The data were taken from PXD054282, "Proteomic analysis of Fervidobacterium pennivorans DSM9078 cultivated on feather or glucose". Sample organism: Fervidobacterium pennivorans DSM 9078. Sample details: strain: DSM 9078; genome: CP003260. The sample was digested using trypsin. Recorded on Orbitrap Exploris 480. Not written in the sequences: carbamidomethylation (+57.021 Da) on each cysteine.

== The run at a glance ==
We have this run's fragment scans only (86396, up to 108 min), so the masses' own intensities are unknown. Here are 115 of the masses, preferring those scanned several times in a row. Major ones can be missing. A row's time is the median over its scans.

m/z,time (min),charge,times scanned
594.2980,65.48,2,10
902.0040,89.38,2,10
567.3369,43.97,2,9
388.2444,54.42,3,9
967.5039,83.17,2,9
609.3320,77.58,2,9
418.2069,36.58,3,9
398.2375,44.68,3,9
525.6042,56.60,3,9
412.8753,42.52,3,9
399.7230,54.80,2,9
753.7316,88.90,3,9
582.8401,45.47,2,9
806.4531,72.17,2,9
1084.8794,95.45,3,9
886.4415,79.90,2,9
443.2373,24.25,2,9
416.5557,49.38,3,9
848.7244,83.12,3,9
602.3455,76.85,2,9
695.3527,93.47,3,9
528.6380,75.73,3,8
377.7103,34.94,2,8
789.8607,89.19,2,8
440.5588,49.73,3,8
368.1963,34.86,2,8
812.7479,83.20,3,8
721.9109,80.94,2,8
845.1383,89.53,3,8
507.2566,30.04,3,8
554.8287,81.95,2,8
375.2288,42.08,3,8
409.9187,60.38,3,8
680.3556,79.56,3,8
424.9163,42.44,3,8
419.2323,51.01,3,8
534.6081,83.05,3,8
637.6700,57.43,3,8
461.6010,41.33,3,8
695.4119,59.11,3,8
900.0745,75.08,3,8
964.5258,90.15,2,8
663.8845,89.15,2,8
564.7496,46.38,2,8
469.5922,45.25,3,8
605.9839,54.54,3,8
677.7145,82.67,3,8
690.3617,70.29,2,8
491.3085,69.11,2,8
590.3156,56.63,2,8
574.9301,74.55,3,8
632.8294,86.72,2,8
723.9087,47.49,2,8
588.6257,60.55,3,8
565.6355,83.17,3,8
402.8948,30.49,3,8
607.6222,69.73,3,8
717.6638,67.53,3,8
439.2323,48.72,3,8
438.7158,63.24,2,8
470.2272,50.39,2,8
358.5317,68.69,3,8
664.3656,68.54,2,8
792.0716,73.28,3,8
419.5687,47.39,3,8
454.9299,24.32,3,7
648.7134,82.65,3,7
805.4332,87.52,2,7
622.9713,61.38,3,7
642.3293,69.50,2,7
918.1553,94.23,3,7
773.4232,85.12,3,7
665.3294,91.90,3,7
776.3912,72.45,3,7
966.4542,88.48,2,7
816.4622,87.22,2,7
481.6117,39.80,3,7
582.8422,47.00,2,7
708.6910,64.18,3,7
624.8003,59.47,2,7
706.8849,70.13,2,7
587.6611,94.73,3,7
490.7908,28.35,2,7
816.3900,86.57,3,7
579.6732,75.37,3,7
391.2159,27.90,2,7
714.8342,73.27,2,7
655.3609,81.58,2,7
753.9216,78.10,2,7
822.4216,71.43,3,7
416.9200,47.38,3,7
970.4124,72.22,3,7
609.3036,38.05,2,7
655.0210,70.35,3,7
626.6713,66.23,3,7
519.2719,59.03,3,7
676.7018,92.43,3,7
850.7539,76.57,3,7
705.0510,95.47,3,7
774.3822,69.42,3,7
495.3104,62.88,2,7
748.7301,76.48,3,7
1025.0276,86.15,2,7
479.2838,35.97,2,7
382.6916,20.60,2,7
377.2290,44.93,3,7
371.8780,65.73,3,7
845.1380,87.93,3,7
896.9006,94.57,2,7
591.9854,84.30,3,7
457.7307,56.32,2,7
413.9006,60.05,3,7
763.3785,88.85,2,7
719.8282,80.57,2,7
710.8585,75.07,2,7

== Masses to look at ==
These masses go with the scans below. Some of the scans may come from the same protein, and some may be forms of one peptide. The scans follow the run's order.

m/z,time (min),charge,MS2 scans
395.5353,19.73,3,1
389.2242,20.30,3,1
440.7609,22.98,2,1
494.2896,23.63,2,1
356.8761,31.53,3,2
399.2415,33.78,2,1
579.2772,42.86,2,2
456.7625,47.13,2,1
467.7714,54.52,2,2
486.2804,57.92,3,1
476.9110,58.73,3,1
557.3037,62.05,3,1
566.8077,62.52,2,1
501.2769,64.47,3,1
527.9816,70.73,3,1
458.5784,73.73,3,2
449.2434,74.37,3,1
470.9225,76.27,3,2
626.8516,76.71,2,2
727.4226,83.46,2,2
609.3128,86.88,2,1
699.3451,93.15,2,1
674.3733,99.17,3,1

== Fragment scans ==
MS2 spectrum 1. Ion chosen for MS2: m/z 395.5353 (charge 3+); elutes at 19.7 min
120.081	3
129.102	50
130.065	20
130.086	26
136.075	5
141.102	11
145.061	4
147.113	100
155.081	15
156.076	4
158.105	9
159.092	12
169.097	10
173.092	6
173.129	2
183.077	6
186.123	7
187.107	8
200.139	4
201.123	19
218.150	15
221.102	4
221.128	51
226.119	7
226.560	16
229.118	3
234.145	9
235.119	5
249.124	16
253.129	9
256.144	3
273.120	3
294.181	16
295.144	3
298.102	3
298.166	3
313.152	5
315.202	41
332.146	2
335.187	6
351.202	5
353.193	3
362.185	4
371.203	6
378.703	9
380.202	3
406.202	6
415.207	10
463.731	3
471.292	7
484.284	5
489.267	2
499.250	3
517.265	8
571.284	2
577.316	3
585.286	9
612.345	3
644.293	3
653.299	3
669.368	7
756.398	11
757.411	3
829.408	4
What each peak is: 147.113 [y1 +K], 234.145 [y2 +S], 371.203 [y3 +H], 484.284 [y4 +I], 612.345 [y5 +Q], 669.368 [y6 +G], 335.187 [y6++], 756.398 [y7 +S], 378.703 [y7++], 129.102 [y1-H2O], 130.086 [y1-NH3], 353.193 [y3-H2O], 298.166 [y5-NH3++], 183.077 [b2-H2O], 298.102 [b3-H2O], 173.092 [a2], 273.120 [internal-SGQ]
Candidates:
1. EADLSGQIHSK: near certain
Source protein: endopeptidase La (Ferpe_1974, H9UES9)

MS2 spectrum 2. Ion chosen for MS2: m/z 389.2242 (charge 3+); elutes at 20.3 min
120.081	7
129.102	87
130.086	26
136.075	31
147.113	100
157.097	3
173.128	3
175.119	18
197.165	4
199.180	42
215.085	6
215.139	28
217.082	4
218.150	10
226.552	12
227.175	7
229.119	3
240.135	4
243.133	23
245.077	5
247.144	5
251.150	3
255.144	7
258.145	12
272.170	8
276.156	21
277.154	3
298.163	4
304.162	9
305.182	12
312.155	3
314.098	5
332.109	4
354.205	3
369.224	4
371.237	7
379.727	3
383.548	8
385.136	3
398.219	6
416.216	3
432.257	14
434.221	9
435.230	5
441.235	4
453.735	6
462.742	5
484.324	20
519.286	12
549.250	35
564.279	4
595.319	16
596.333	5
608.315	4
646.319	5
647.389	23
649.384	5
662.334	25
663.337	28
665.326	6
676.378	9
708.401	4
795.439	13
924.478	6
What each peak is: 175.119 [y1 +R], 304.162 [y2 +E], 432.257 [y3 +K], 595.319 [y4 +Y], 298.163 [y4++], 708.401 [y5 +L], 795.439 [y6 +S], 398.219 [y6++], 924.478 [y7 +E], 462.742 [y7++], 519.286 [y8++ +L], 453.735 [y7-H2O++], 354.205 [b3-NH3], 441.235 [b4-NH3], 383.548 [parent-NH3+++], 136.075 [imm. Y]
Candidates:
1. KLESLYKER: near certain
Source protein: endopeptidase La (Ferpe_1974, H9UES9)

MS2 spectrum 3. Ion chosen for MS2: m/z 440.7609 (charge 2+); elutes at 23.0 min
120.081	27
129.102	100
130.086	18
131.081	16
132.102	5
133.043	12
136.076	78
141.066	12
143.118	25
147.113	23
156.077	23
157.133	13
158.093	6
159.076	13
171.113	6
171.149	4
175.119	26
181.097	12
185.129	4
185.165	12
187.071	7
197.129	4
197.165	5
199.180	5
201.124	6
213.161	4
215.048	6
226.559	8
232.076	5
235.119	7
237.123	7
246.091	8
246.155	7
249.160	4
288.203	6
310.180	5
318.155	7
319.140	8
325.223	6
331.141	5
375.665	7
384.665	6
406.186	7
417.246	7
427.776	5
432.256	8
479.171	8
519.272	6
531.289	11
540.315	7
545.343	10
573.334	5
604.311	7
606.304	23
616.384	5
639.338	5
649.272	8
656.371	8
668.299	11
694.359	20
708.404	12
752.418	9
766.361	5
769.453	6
Compared with scan 2, this peptide measures about 285.14 Da lighter. Shifted by that mass: scan 2's y3 to 147.113 (y1 here), y4 to 310.180 (y2 here), y7 to 639.338 (y5 here).
What each peak is: 147.113 [y1 +K], 310.180 [y2 +Y], 639.338 [y5 +ESL], 752.418 [y6 +L], 129.102 [y1-H2O], 130.086 [y1-NH3], 136.076 [imm. Y]
Candidates:
1. KLESLYK: likely
2. KIESLYK: long shot
The I/L forms fit the peaks equally well.
Source protein: endopeptidase La (Ferpe_1974, H9UES9)

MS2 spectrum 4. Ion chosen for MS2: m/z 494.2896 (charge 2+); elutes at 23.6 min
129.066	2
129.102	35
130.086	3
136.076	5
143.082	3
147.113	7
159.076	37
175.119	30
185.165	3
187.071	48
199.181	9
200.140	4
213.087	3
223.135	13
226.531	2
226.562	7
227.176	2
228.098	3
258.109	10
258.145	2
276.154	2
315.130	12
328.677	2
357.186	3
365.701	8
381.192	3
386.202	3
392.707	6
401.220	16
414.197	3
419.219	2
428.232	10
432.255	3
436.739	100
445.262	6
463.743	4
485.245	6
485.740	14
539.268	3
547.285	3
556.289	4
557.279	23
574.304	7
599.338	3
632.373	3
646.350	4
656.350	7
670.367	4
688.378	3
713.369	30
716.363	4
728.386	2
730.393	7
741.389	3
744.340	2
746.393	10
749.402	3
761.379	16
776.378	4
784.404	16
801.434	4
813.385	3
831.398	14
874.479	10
What each peak is: 147.113 [y1 +K], 276.154 [y2 +E], 746.393 [y6], 874.479 [y7 +K], 599.338 [b5], 129.102 [y1-H2O], 130.086 [y1-NH3], 258.145 [y2-H2O], 728.386 [y6-H2O]
Candidates:
1. IKEDIIEK: likely
2. LIGESVLEK: long shot
Another sequence also explains some of the peaks.
Source protein: endopeptidase La (Ferpe_1974, H9UES9), if the peptide is right
Looks chimeric with: LLDVDKER (2+), giving 175.119 [y1], 227.176 [b2], 432.255 [y3], 547.285 [y4], 646.350 [y5], 761.379 [y6]

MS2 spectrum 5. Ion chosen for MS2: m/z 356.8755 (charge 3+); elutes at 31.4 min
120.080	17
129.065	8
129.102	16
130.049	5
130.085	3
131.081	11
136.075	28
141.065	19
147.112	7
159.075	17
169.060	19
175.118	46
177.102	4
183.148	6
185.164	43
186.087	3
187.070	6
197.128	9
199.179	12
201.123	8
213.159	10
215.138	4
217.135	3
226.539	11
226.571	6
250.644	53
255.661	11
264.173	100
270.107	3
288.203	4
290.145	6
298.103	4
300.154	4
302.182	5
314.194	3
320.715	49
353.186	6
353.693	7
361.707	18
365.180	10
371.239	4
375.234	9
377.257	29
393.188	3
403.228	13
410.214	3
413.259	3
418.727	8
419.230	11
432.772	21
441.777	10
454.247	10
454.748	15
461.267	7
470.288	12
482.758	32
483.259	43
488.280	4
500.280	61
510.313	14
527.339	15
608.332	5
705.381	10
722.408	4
What each peak is: 175.118 [y1 +R], 527.339 [y4 +PVR], 264.173 [y4++], 320.715 [y5++ +L], 377.257 [y6++ +L], 441.777 [y7++ +E], 470.288 [y8++ +G], 187.070 [b2 +EG], 314.194 [y2-NH3], 413.259 [y3-NH3], 510.313 [y4-NH3], 255.661 [y4-NH3++], 432.772 [y7-H2O++], 169.060 [b2-H2O], 298.103 [b3-H2O], 159.075 [a2], 300.154 [internal-GEL]
Candidates:
1. EGELLPVRR: near certain
Source protein: endopeptidase La (Ferpe_1974, H9UES9)

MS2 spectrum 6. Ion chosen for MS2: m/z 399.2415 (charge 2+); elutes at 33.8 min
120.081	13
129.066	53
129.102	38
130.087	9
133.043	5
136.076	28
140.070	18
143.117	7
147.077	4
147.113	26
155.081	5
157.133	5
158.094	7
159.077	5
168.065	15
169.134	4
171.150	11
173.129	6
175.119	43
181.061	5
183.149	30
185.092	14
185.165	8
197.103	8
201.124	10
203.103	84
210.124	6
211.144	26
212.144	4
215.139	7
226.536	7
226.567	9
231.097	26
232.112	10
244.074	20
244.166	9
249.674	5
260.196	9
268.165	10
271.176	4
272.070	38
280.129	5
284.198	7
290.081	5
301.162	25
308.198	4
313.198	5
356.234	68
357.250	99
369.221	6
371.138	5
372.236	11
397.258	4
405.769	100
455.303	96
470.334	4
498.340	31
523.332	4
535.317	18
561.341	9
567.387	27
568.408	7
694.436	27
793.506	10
What each peak is: 147.113 [y1 +K], 260.196 [y2 +L], 357.250 [y3 +P], 470.334 [y4 +I], 567.387 [y5 +P], 284.198 [y5++], 231.097 [b2 +TE], 129.102 [y1-H2O], 130.087 [y1-NH3], 203.103 [a2], 308.198 [internal-PIP]
Candidates:
1. TEPIPLK: very likely
Source protein: endopeptidase La (Ferpe_1974, H9UES9)

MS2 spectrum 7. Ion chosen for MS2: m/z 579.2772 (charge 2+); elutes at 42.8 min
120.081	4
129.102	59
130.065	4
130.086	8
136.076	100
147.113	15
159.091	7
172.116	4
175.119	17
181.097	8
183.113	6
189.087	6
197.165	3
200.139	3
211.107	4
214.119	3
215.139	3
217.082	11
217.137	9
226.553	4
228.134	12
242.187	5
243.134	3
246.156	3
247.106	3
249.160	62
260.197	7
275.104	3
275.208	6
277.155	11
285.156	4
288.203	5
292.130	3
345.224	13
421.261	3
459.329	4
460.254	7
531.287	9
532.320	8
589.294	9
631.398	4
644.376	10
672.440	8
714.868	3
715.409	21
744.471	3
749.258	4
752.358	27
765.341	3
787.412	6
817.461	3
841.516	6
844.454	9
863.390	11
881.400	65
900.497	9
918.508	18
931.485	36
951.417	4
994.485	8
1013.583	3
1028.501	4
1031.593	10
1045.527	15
What each peak is: 175.119 [y1 +R], 246.156 [y2 +A], 345.224 [y3 +V], 460.254 [y4 +D], 589.294 [y5 +E], 752.358 [y6 +Y], 881.400 [y7 +E], 994.485 [y8 +I], 277.155 [b2 +YI], 863.390 [y7-H2O], 249.160 [a2], 215.139 [internal-IE-CO], 243.134 [internal-IE], 136.076 [imm. Y]
Candidates:
1. YIEYEDVAR: near certain
Source protein: endopeptidase La (Ferpe_1974, H9UES9)
Looks chimeric with: INSEAINELR (2+), giving 228.134 [b2], 288.203 [y2], 531.287 [y4], 644.376 [y5], 715.409 [y6], 844.454 [y7], 931.485 [y8], 1045.527 [y9]

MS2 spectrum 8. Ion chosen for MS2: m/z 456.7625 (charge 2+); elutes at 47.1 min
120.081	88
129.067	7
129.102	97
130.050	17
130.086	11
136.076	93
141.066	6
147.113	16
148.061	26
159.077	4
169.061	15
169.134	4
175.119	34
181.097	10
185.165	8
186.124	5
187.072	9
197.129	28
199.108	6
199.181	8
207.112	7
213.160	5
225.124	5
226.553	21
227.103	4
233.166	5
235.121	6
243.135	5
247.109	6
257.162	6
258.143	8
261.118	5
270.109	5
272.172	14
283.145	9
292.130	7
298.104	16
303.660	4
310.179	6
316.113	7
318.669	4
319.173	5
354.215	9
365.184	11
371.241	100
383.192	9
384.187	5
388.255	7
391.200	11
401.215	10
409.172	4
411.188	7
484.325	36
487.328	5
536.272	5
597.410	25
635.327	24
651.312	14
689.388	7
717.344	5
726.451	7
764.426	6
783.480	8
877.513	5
Relative to scan 5, the neutral mass is about 156.09 Da lighter. The peaks in common include scan 5's b2 and y1. Moved by the same mass: scan 5's y4 to 371.241 (y3 here).
What each peak is: 175.119 [y1 +R], 371.241 [y3 +PV], 484.325 [y4 +L], 597.410 [y5 +L], 726.451 [y6 +E], 783.480 [y7 +G], 187.072 [b2 +EG], 316.113 [b3 +E], 257.162 [y2-NH3], 354.215 [y3-NH3], 169.061 [b2-H2O], 298.104 [b3-H2O], 411.188 [b4-H2O], 159.077 [a2]
Candidates:
1. EGELLPVR: near certain
Source protein: endopeptidase La (Ferpe_1974, H9UES9)

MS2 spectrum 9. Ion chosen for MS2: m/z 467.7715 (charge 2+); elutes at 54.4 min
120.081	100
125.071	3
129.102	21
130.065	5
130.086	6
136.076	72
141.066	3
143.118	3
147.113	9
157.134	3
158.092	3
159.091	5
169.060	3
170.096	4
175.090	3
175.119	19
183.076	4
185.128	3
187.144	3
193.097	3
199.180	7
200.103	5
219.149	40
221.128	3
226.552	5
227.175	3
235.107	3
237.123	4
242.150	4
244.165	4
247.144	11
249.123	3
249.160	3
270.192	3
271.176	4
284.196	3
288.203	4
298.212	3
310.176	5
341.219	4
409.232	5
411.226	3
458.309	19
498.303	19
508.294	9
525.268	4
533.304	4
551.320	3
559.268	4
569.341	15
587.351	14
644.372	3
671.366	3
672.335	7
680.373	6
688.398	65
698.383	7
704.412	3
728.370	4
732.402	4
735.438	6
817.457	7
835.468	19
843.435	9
What each peak is: 147.113 [y1 +K], 551.320 [y5], 735.438 [y7 +AL], 200.103 [b2 +AQ], 129.102 [y1-H2O], 130.086 [y1-NH3], 533.304 [y5-H2O], 183.076 [b2-NH3], 242.150 [internal-ALG], 120.081 [imm. F]
Candidates:
1. AQALGFSIK: very likely
Source protein: endopeptidase La (Ferpe_1974, H9UES9)

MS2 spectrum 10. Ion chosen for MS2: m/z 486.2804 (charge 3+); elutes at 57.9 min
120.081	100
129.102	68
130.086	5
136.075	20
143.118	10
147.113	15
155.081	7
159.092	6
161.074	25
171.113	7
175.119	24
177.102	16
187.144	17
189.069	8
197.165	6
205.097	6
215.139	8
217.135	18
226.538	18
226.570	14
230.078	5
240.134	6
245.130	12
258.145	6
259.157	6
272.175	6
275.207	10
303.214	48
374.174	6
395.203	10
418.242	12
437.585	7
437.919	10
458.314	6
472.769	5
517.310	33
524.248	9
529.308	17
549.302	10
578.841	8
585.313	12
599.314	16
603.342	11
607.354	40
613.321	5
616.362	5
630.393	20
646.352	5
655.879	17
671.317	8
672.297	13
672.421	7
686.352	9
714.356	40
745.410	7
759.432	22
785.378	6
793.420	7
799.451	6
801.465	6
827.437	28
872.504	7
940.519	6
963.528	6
What each peak is: 175.119 [y1 +R], 303.214 [y2 +K], 418.242 [y3 +D], 517.310 [y4 +V], 259.157 [y4++], 630.393 [y5 +I], 585.313 [b4], 714.356 [b5 +E], 827.437 [b6 +L], 940.519 [b7 +I], 159.092 [imm. W]
Candidates:
1. IRWEELIVDKR: near certain
Source protein: endopeptidase La (Ferpe_1974, H9UES9)

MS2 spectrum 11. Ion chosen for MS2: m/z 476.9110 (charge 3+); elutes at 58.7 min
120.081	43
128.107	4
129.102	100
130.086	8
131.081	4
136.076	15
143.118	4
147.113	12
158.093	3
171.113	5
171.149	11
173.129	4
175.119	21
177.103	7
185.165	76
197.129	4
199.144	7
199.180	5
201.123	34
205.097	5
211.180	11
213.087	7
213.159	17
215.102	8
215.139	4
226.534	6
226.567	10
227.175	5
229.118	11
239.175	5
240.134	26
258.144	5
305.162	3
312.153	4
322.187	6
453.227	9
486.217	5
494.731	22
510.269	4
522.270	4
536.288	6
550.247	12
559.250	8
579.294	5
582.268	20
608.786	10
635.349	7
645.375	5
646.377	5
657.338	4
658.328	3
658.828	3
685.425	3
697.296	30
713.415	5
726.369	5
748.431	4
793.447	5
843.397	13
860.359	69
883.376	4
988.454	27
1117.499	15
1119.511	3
What each peak is: 175.119 [y1 +R], 322.187 [y2 +F], 453.227 [y3 +M], 582.268 [y4 +E], 697.296 [y5 +D], 860.359 [y6 +Y], 988.454 [y7 +K], 494.731 [y7++], 1117.499 [y8 +E], 559.250 [y8++], 608.786 [y9++ +V], 213.159 [b2 +LV], 158.093 [y1-NH3], 305.162 [y2-NH3], 486.217 [y7-NH3++], 550.247 [y8-H2O++], 185.165 [a2], 171.149 [internal-VV-CO], 199.144 [internal-VV], 201.123 [internal-VE-CO], 229.118 [internal-VE], 240.134 [internal-EK-H2O], 258.144 [internal-EK], 120.081 [imm. F], 136.076 [imm. Y]
Candidates:
1. LVVEKYDEMFR: near certain
Source protein: endopeptidase La (Ferpe_1974, H9UES9)

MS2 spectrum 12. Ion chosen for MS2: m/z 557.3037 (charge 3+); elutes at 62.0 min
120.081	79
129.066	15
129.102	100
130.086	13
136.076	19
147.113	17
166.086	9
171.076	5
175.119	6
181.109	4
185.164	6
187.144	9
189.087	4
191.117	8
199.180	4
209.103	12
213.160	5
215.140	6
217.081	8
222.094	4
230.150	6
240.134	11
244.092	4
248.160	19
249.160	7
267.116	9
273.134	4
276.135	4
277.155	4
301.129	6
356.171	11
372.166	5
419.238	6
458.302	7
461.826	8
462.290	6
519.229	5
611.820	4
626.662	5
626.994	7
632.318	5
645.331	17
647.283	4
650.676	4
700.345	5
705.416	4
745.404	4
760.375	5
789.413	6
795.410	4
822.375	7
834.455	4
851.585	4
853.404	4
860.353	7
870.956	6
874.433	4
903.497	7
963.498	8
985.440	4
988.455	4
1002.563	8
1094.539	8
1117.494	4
Compared with scan 11, this peptide measures about 241.18 Da heavier. The peaks in common include scan 11's y1, y6, y7 and y8.
What each peak is: 175.119 [y1 +R], 860.353 [y6], 988.455 [y7 +K], 1117.494 [y8 +E], 120.081 [imm. F], 136.076 [imm. Y]
Candidates:
1. LKLVVEKYDEMFR: very likely
Source protein: endopeptidase La (Ferpe_1974, H9UES9)

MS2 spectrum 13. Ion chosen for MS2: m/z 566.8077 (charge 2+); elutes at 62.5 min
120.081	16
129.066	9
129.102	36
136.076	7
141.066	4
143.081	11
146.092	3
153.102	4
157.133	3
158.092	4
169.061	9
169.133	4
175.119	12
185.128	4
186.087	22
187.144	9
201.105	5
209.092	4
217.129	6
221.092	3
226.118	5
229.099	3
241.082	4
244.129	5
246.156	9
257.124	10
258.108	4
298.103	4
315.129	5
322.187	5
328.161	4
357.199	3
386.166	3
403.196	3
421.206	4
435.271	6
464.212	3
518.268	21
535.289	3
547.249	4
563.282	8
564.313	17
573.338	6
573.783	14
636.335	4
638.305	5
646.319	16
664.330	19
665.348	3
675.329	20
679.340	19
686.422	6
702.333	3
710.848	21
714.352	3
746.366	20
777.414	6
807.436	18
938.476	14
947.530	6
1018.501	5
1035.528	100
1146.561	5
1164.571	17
What each peak is: 175.119 [y1 +R], 246.156 [y2 +A], 573.338 [y5 +IVD], 686.422 [y6 +L], 947.530 [y9 +GGF], 186.087 [b2 +AN], 169.061 [b2-NH3], 158.092 [a2], 120.081 [imm. F]
Candidates:
1. ANGGFLIVDAR: very likely
Source protein: endopeptidase La (Ferpe_1974, H9UES9)

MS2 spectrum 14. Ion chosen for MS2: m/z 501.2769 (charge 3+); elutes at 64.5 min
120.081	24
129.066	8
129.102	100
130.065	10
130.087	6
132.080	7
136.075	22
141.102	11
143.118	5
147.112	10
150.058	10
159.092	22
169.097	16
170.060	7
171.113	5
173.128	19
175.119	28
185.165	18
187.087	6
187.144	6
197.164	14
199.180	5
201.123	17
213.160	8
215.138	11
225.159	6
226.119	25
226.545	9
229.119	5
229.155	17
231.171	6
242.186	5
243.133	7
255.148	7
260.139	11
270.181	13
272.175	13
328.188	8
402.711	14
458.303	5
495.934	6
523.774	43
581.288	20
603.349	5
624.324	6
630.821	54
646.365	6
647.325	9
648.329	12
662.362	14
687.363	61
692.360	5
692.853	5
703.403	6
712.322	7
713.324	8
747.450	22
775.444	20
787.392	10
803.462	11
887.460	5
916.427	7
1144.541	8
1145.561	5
What each peak is: 175.119 [y1 +R], 402.711 [y5++], 523.774 [y7++ +LE], 581.288 [y8++ +D], 630.821 [y9++ +V], 687.363 [y10++ +L], 242.186 [b2 +KL], 624.324 [y4-NH3], 787.392 [y5-NH3], 916.427 [y6-NH3], 1144.541 [y8-NH3], 225.159 [b2-NH3], 328.188 [internal-LVD], 120.081 [imm. F], 136.075 [imm. Y]
Candidates:
1. KLVDLEYYFRR: near certain
Source protein: endopeptidase La (Ferpe_1974, H9UES9)

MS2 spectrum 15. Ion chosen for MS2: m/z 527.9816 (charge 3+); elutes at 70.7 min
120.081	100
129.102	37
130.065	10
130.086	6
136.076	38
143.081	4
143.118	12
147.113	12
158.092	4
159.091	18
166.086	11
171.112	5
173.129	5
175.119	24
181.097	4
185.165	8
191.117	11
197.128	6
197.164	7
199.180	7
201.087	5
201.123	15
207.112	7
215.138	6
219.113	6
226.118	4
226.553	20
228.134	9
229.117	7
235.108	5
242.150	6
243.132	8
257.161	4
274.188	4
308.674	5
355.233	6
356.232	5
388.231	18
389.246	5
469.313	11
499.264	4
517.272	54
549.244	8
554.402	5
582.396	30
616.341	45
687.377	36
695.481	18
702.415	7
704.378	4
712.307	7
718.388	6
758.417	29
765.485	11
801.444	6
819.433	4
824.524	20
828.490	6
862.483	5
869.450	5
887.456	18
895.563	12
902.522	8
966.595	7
What each peak is: 175.119 [y1 +R], 274.188 [y2 +V], 388.231 [y3 +N], 517.272 [y4 +E], 616.341 [y5 +V], 308.674 [y5++], 687.377 [y6 +A], 758.417 [y7 +A], 887.456 [y8 +E], 356.232 [b3 +KVQ], 469.313 [b4 +L], 582.396 [b5 +L], 695.481 [b6 +I], 824.524 [b7 +E], 895.563 [b8 +A], 966.595 [b9 +A], 158.092 [y1-NH3], 257.161 [y2-NH3], 499.264 [y4-H2O], 869.450 [y8-H2O], 554.402 [a5], 143.081 [internal-AA], 143.118 [internal-AV-CO], 171.112 [internal-AV], 201.087 [internal-EA], 201.123 [internal-VE-CO], 215.138 [internal-IE-CO], 228.134 [internal-VQ], 229.117 [internal-VE], 242.150 [internal-QL], 243.132 [internal-IE], 355.233 [internal-QLL]
Candidates:
1. KVQLLIEAAVENVR: near certain
Source protein: endopeptidase La (Ferpe_1974, H9UES9)

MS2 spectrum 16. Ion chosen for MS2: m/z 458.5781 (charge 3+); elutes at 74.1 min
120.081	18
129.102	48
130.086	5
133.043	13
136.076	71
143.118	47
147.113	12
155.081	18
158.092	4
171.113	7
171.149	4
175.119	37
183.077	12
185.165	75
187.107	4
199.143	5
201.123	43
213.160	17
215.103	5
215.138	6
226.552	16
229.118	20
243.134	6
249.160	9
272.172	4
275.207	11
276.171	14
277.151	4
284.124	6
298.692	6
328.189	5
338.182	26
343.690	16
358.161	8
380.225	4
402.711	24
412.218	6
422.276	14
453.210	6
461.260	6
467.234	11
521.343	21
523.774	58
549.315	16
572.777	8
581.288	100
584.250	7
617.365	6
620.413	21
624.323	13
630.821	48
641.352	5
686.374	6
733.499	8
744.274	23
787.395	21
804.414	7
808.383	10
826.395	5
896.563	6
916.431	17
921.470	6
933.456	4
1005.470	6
Compared with scan 14, this peptide measures about 128.10 Da lighter. The peaks in common include that scan's y1, y5++, y7++, y8++ and y9++.
What each peak is: 175.119 [y1 +R], 641.352 [y4 +YFR], 804.414 [y5 +Y], 402.711 [y5++], 933.456 [y6 +E], 467.234 [y6++], 523.774 [y7++ +L], 581.288 [y8++ +D], 630.821 [y9++ +V], 213.160 [b2 +LV], 328.189 [b3 +D], 158.092 [y1-NH3], 461.260 [y3-NH3], 624.323 [y4-NH3], 787.395 [y5-NH3], 916.431 [y6-NH3], 572.777 [y8-NH3++], 185.165 [a2], 187.107 [internal-VD-CO], 201.123 [internal-DL-CO], 215.103 [internal-VD], 215.138 [internal-LE-CO], 229.118 [internal-DL], 243.134 [internal-LE], 358.161 [internal-DLE], 120.081 [imm. F], 136.076 [imm. Y]
Candidates:
1. LVDLEYYFRR: near certain
Source protein: endopeptidase La (Ferpe_1974, H9UES9)

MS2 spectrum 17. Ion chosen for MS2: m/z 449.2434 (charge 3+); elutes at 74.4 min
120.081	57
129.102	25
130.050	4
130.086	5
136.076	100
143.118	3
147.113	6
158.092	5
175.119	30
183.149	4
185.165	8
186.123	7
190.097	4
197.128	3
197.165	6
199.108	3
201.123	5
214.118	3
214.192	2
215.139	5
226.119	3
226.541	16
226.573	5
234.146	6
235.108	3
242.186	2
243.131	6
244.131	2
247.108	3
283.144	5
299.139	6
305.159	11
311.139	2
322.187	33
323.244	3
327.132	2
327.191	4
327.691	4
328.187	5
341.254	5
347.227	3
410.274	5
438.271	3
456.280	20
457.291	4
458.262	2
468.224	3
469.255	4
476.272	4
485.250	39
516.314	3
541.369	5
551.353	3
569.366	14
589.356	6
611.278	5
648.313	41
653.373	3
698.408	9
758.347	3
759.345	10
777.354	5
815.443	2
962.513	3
What each peak is: 175.119 [y1 +R], 322.187 [y2 +F], 485.250 [y3 +Y], 243.131 [y3++], 648.313 [y4 +Y], 777.354 [y5 +E], 242.186 [b2 +KL], 341.254 [b3 +V], 456.280 [b4 +D], 569.366 [b5 +L], 698.408 [b6 +E], 158.092 [y1-NH3], 305.159 [y2-NH3], 468.224 [y3-NH3], 759.345 [y5-H2O], 323.244 [b3-H2O], 438.271 [b4-H2O], 551.353 [b5-H2O], 214.192 [a2], 541.369 [a5], 283.144 [internal-YF-CO], 299.139 [internal-YY-CO], 311.139 [internal-YF], 327.132 [internal-YY], 328.187 [internal-LVD], 120.081 [imm. F], 136.076 [imm. Y]
Candidates:
1. KLVDLEYYFR: near certain
Source protein: endopeptidase La (Ferpe_1974, H9UES9)

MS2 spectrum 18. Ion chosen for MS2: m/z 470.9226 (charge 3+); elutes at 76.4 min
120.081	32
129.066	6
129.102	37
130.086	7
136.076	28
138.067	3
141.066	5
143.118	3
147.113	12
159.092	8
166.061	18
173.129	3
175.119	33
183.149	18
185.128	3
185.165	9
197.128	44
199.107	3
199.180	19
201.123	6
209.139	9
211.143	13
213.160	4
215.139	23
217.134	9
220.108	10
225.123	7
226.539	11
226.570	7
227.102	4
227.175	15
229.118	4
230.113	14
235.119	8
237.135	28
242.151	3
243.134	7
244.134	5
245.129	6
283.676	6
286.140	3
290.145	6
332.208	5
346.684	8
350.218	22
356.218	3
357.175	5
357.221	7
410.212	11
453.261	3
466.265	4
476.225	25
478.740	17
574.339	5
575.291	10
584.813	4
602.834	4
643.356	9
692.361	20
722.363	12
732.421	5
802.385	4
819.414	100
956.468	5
What each peak is: 175.119 [y1 +R], 290.145 [y2 +D], 476.225 [y3 +W], 575.291 [y4 +V], 722.363 [y5 +F], 819.414 [y6 +P], 410.212 [y6++], 956.468 [y7 +H], 478.740 [y7++], 584.813 [y9++ +LV], 243.134 [b2 +EL], 356.218 [b3 +L], 802.385 [y6-NH3], 225.123 [b2-H2O], 574.339 [b5-H2O], 215.139 [a2], 350.218 [internal-LVH], 120.081 [imm. F], 159.092 [imm. W]
Candidates:
1. ELLVHPFVWDR: near certain
Source protein: endopeptidase La (Ferpe_1974, H9UES9)

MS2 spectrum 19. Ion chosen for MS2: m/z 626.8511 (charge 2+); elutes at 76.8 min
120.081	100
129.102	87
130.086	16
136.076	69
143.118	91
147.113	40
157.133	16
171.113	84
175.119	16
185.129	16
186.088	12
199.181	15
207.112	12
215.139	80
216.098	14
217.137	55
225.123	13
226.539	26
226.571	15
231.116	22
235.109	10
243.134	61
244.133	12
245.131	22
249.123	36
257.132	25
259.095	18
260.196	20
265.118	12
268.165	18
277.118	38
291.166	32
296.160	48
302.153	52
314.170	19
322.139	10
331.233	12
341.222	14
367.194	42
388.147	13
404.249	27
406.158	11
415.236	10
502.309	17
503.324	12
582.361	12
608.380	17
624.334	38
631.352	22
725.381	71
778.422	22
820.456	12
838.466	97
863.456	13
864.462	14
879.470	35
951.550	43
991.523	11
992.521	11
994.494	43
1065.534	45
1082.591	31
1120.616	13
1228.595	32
What each peak is: 147.113 [y1 +K], 291.166 [y3 +GS], 404.249 [y4 +L], 624.334 [y6 +GY], 725.381 [y7 +T], 838.466 [y8 +L], 951.550 [y9 +I], 1082.591 [y10 +M], 171.113 [b2 +AV], 302.153 [b3 +M], 415.236 [b4 +I], 129.102 [y1-H2O], 130.086 [y1-NH3], 820.456 [y8-H2O], 143.118 [a2], 322.139 [internal-TGY], 136.076 [imm. Y]
Candidates:
1. AVMILTGYLGSK: near certain
Source protein: endopeptidase La (Ferpe_1974, H9UES9)

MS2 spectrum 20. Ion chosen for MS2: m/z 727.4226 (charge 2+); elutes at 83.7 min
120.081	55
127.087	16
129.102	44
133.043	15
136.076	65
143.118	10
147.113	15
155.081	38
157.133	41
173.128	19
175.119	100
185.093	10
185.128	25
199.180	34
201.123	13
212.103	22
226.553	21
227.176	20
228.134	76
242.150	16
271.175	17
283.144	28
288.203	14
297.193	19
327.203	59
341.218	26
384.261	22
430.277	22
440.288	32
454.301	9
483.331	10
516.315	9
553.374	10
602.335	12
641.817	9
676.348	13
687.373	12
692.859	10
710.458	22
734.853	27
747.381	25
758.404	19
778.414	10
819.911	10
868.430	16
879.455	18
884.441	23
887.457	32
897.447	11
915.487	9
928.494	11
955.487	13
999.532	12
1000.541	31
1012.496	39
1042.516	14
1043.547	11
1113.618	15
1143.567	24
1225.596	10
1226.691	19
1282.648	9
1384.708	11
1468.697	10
Against scan 15, the neutral mass is about 128.09 Da lighter. The peaks in common include that scan's y1, y6, y7 and y8. Shifted by that mass: that scan's b3 to 228.134 (b2 here), b4 to 341.218 (b3 here), b5 to 454.301 (b4 here).
What each peak is: 175.119 [y1 +R], 687.373 [y6], 758.404 [y7 +A], 887.457 [y8 +E], 1000.541 [y9 +I], 1113.618 [y10 +L], 1226.691 [y11 +L], 228.134 [b2 +VQ], 341.218 [b3 +L], 454.301 [b4 +L], 242.150 [internal-AAV]
Candidates:
1. VQLLIEAAVENVR: near certain
Source protein: endopeptidase La (Ferpe_1974, H9UES9)
Looks chimeric with: FYTYTFDVEIR (2+), giving 288.203 [y2], 516.315 [y4], 879.455 [y7], 1042.516 [y8], 1143.567 [y9]

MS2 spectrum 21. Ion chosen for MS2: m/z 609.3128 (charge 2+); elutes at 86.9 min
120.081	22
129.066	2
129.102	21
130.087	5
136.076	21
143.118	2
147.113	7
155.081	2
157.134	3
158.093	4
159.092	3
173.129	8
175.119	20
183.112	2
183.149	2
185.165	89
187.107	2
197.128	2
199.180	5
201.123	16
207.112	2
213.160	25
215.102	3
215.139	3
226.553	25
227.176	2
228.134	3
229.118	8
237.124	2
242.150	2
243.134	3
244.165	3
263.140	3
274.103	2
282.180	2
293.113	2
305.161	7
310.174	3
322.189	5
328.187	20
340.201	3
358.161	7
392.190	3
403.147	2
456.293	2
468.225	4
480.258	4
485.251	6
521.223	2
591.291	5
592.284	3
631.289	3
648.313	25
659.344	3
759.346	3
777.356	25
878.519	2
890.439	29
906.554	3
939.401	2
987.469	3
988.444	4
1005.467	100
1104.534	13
Relative to scan 17, the neutral mass is about 128.10 Da lighter. Recurring here: scan 17's y1, y2, y3, y4 and y5. Shifted by that mass: that scan's b3 to 213.160 (b2 here), b4 to 328.187 (b3 here).
What each peak is: 175.119 [y1 +R], 322.189 [y2 +F], 485.251 [y3 +Y], 648.313 [y4 +Y], 777.356 [y5 +E], 890.439 [y6 +L], 1005.467 [y7 +D], 1104.534 [y8 +V], 213.160 [b2 +LV], 328.187 [b3 +D], 158.093 [y1-NH3], 305.161 [y2-NH3], 468.225 [y3-NH3], 631.289 [y4-NH3], 759.346 [y5-H2O], 988.444 [y7-NH3], 310.174 [b3-H2O], 185.165 [a2], 187.107 [internal-VD-CO], 201.123 [internal-DL-CO], 215.102 [internal-VD], 215.139 [internal-LE-CO], 229.118 [internal-DL], 243.134 [internal-LE], 293.113 [internal-EY], 358.161 [internal-DLE], 521.223 [internal-DLEY], 120.081 [imm. F], 136.076 [imm. Y]
Candidates:
1. LVDLEYYFR: near certain
Source protein: endopeptidase La (Ferpe_1974, H9UES9)

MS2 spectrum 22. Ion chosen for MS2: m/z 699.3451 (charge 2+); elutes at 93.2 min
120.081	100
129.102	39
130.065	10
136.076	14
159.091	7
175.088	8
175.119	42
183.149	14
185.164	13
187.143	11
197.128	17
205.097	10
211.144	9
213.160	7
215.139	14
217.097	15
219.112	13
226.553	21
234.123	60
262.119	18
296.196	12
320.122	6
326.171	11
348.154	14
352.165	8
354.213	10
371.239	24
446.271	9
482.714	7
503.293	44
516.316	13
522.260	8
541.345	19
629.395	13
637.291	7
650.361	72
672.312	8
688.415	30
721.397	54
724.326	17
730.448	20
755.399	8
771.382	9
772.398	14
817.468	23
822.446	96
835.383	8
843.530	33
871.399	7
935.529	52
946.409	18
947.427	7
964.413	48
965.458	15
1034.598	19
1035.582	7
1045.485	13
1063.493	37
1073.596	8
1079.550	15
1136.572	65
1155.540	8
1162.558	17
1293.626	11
What each peak is: 175.119 [y1 +R], 371.239 [y3 +PV], 541.345 [y5 +GL], 688.415 [y6 +F], 1079.550 [y9 +DFE], 1136.572 [y10 +G], 262.119 [b2 +NF], 354.213 [y3-NH3], 234.123 [a2], 320.122 [internal-FGD], 120.081 [imm. F]
Candidates:
1. NFGDFEFGLPVR: near certain
Source protein: endopeptidase La (Ferpe_1974, H9UES9)

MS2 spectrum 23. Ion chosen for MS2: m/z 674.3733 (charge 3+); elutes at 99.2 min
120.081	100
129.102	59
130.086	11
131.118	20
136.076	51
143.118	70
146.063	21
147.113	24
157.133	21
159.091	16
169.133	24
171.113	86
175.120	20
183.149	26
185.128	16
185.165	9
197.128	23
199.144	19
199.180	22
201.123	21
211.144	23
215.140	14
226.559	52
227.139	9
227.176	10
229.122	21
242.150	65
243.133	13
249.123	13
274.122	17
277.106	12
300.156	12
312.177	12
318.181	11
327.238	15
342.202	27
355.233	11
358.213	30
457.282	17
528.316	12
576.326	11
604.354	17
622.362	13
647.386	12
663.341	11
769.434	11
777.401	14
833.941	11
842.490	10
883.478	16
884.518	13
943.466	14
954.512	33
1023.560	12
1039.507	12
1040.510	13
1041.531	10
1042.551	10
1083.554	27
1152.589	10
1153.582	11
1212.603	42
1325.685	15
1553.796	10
What each peak is: 175.120 [y1 +R], 622.362 [y5], 769.434 [y6 +F], 883.478 [y7 +N], 954.512 [y8 +A], 1083.554 [y9 +E], 1212.603 [y10 +E], 1325.685 [y11 +L], 663.341 [y11++], 1553.796 [y13 +DL], 777.401 [y13++], 833.941 [y14++ +I], 171.113 [b2 +LG], 242.150 [b3 +A], 355.233 [b4 +L], 604.354 [y5-H2O], 143.118 [a2], 327.238 [a4], 157.133 [internal-AL-CO], 185.128 [internal-AL], 199.180 [internal-LI-CO], 215.140 [internal-LE-CO], 227.176 [internal-LI], 243.133 [internal-LE], 342.202 [internal-LID], 120.081 [imm. F]
Candidates:
1. LGALIDLLEEANFFATKR: near certain
Source protein: endopeptidase La (Ferpe_1974, H9UES9)

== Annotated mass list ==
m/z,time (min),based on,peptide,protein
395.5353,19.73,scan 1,EADLSGQIHSK,endopeptidase La (H9UES9)
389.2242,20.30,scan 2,KLESLYKER,endopeptidase La (H9UES9)
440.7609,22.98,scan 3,KLESLYK (I or L uncertain),endopeptidase La (H9UES9)
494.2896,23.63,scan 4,IKEDIIEK (uncertain),"endopeptidase La (H9UES9), if the peptide is right"
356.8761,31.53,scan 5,EGELLPVRR,endopeptidase La (H9UES9)
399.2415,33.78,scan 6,TEPIPLK,endopeptidase La (H9UES9)
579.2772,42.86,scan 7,YIEYEDVAR,endopeptidase La (H9UES9)
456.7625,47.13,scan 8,EGELLPVR,endopeptidase La (H9UES9)
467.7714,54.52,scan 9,AQALGFSIK,endopeptidase La (H9UES9)
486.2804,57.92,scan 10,IRWEELIVDKR,endopeptidase La (H9UES9)
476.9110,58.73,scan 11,LVVEKYDEMFR,endopeptidase La (H9UES9)
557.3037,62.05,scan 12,LKLVVEKYDEMFR,endopeptidase La (H9UES9)
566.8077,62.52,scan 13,ANGGFLIVDAR,endopeptidase La (H9UES9)
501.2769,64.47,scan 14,KLVDLEYYFRR,endopeptidase La (H9UES9)
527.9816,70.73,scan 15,KVQLLIEAAVENVR,endopeptidase La (H9UES9)
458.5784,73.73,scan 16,LVDLEYYFRR,endopeptidase La (H9UES9)
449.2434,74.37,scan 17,KLVDLEYYFR,endopeptidase La (H9UES9)
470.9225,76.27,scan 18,ELLVHPFVWDR,endopeptidase La (H9UES9)
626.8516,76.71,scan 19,AVMILTGYLGSK,endopeptidase La (H9UES9)
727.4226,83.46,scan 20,VQLLIEAAVENVR,endopeptidase La (H9UES9)
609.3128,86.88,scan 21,LVDLEYYFR,endopeptidase La (H9UES9)
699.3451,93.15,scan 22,NFGDFEFGLPVR,endopeptidase La (H9UES9)
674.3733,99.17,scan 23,LGALIDLLEEANFFATKR,endopeptidase La (H9UES9)

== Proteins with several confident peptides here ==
- Scans 1, 2, 3, 5, 6, 7, 8, 9, 10, 11, 12, 13, 14, 15, 16, 17, 18, 19, 20, 21, 22 and 23: 22 peptides of endopeptidase La (Ferpe_1974, H9UES9). These scans cover residues 6-16, 162-170, 209-231, 280-290, 347-368, 397-403, 459-467, 491-508, 512-520, 529-541, 564-575 and 593-615 of its 793 residues. Scan 4 may belong here too.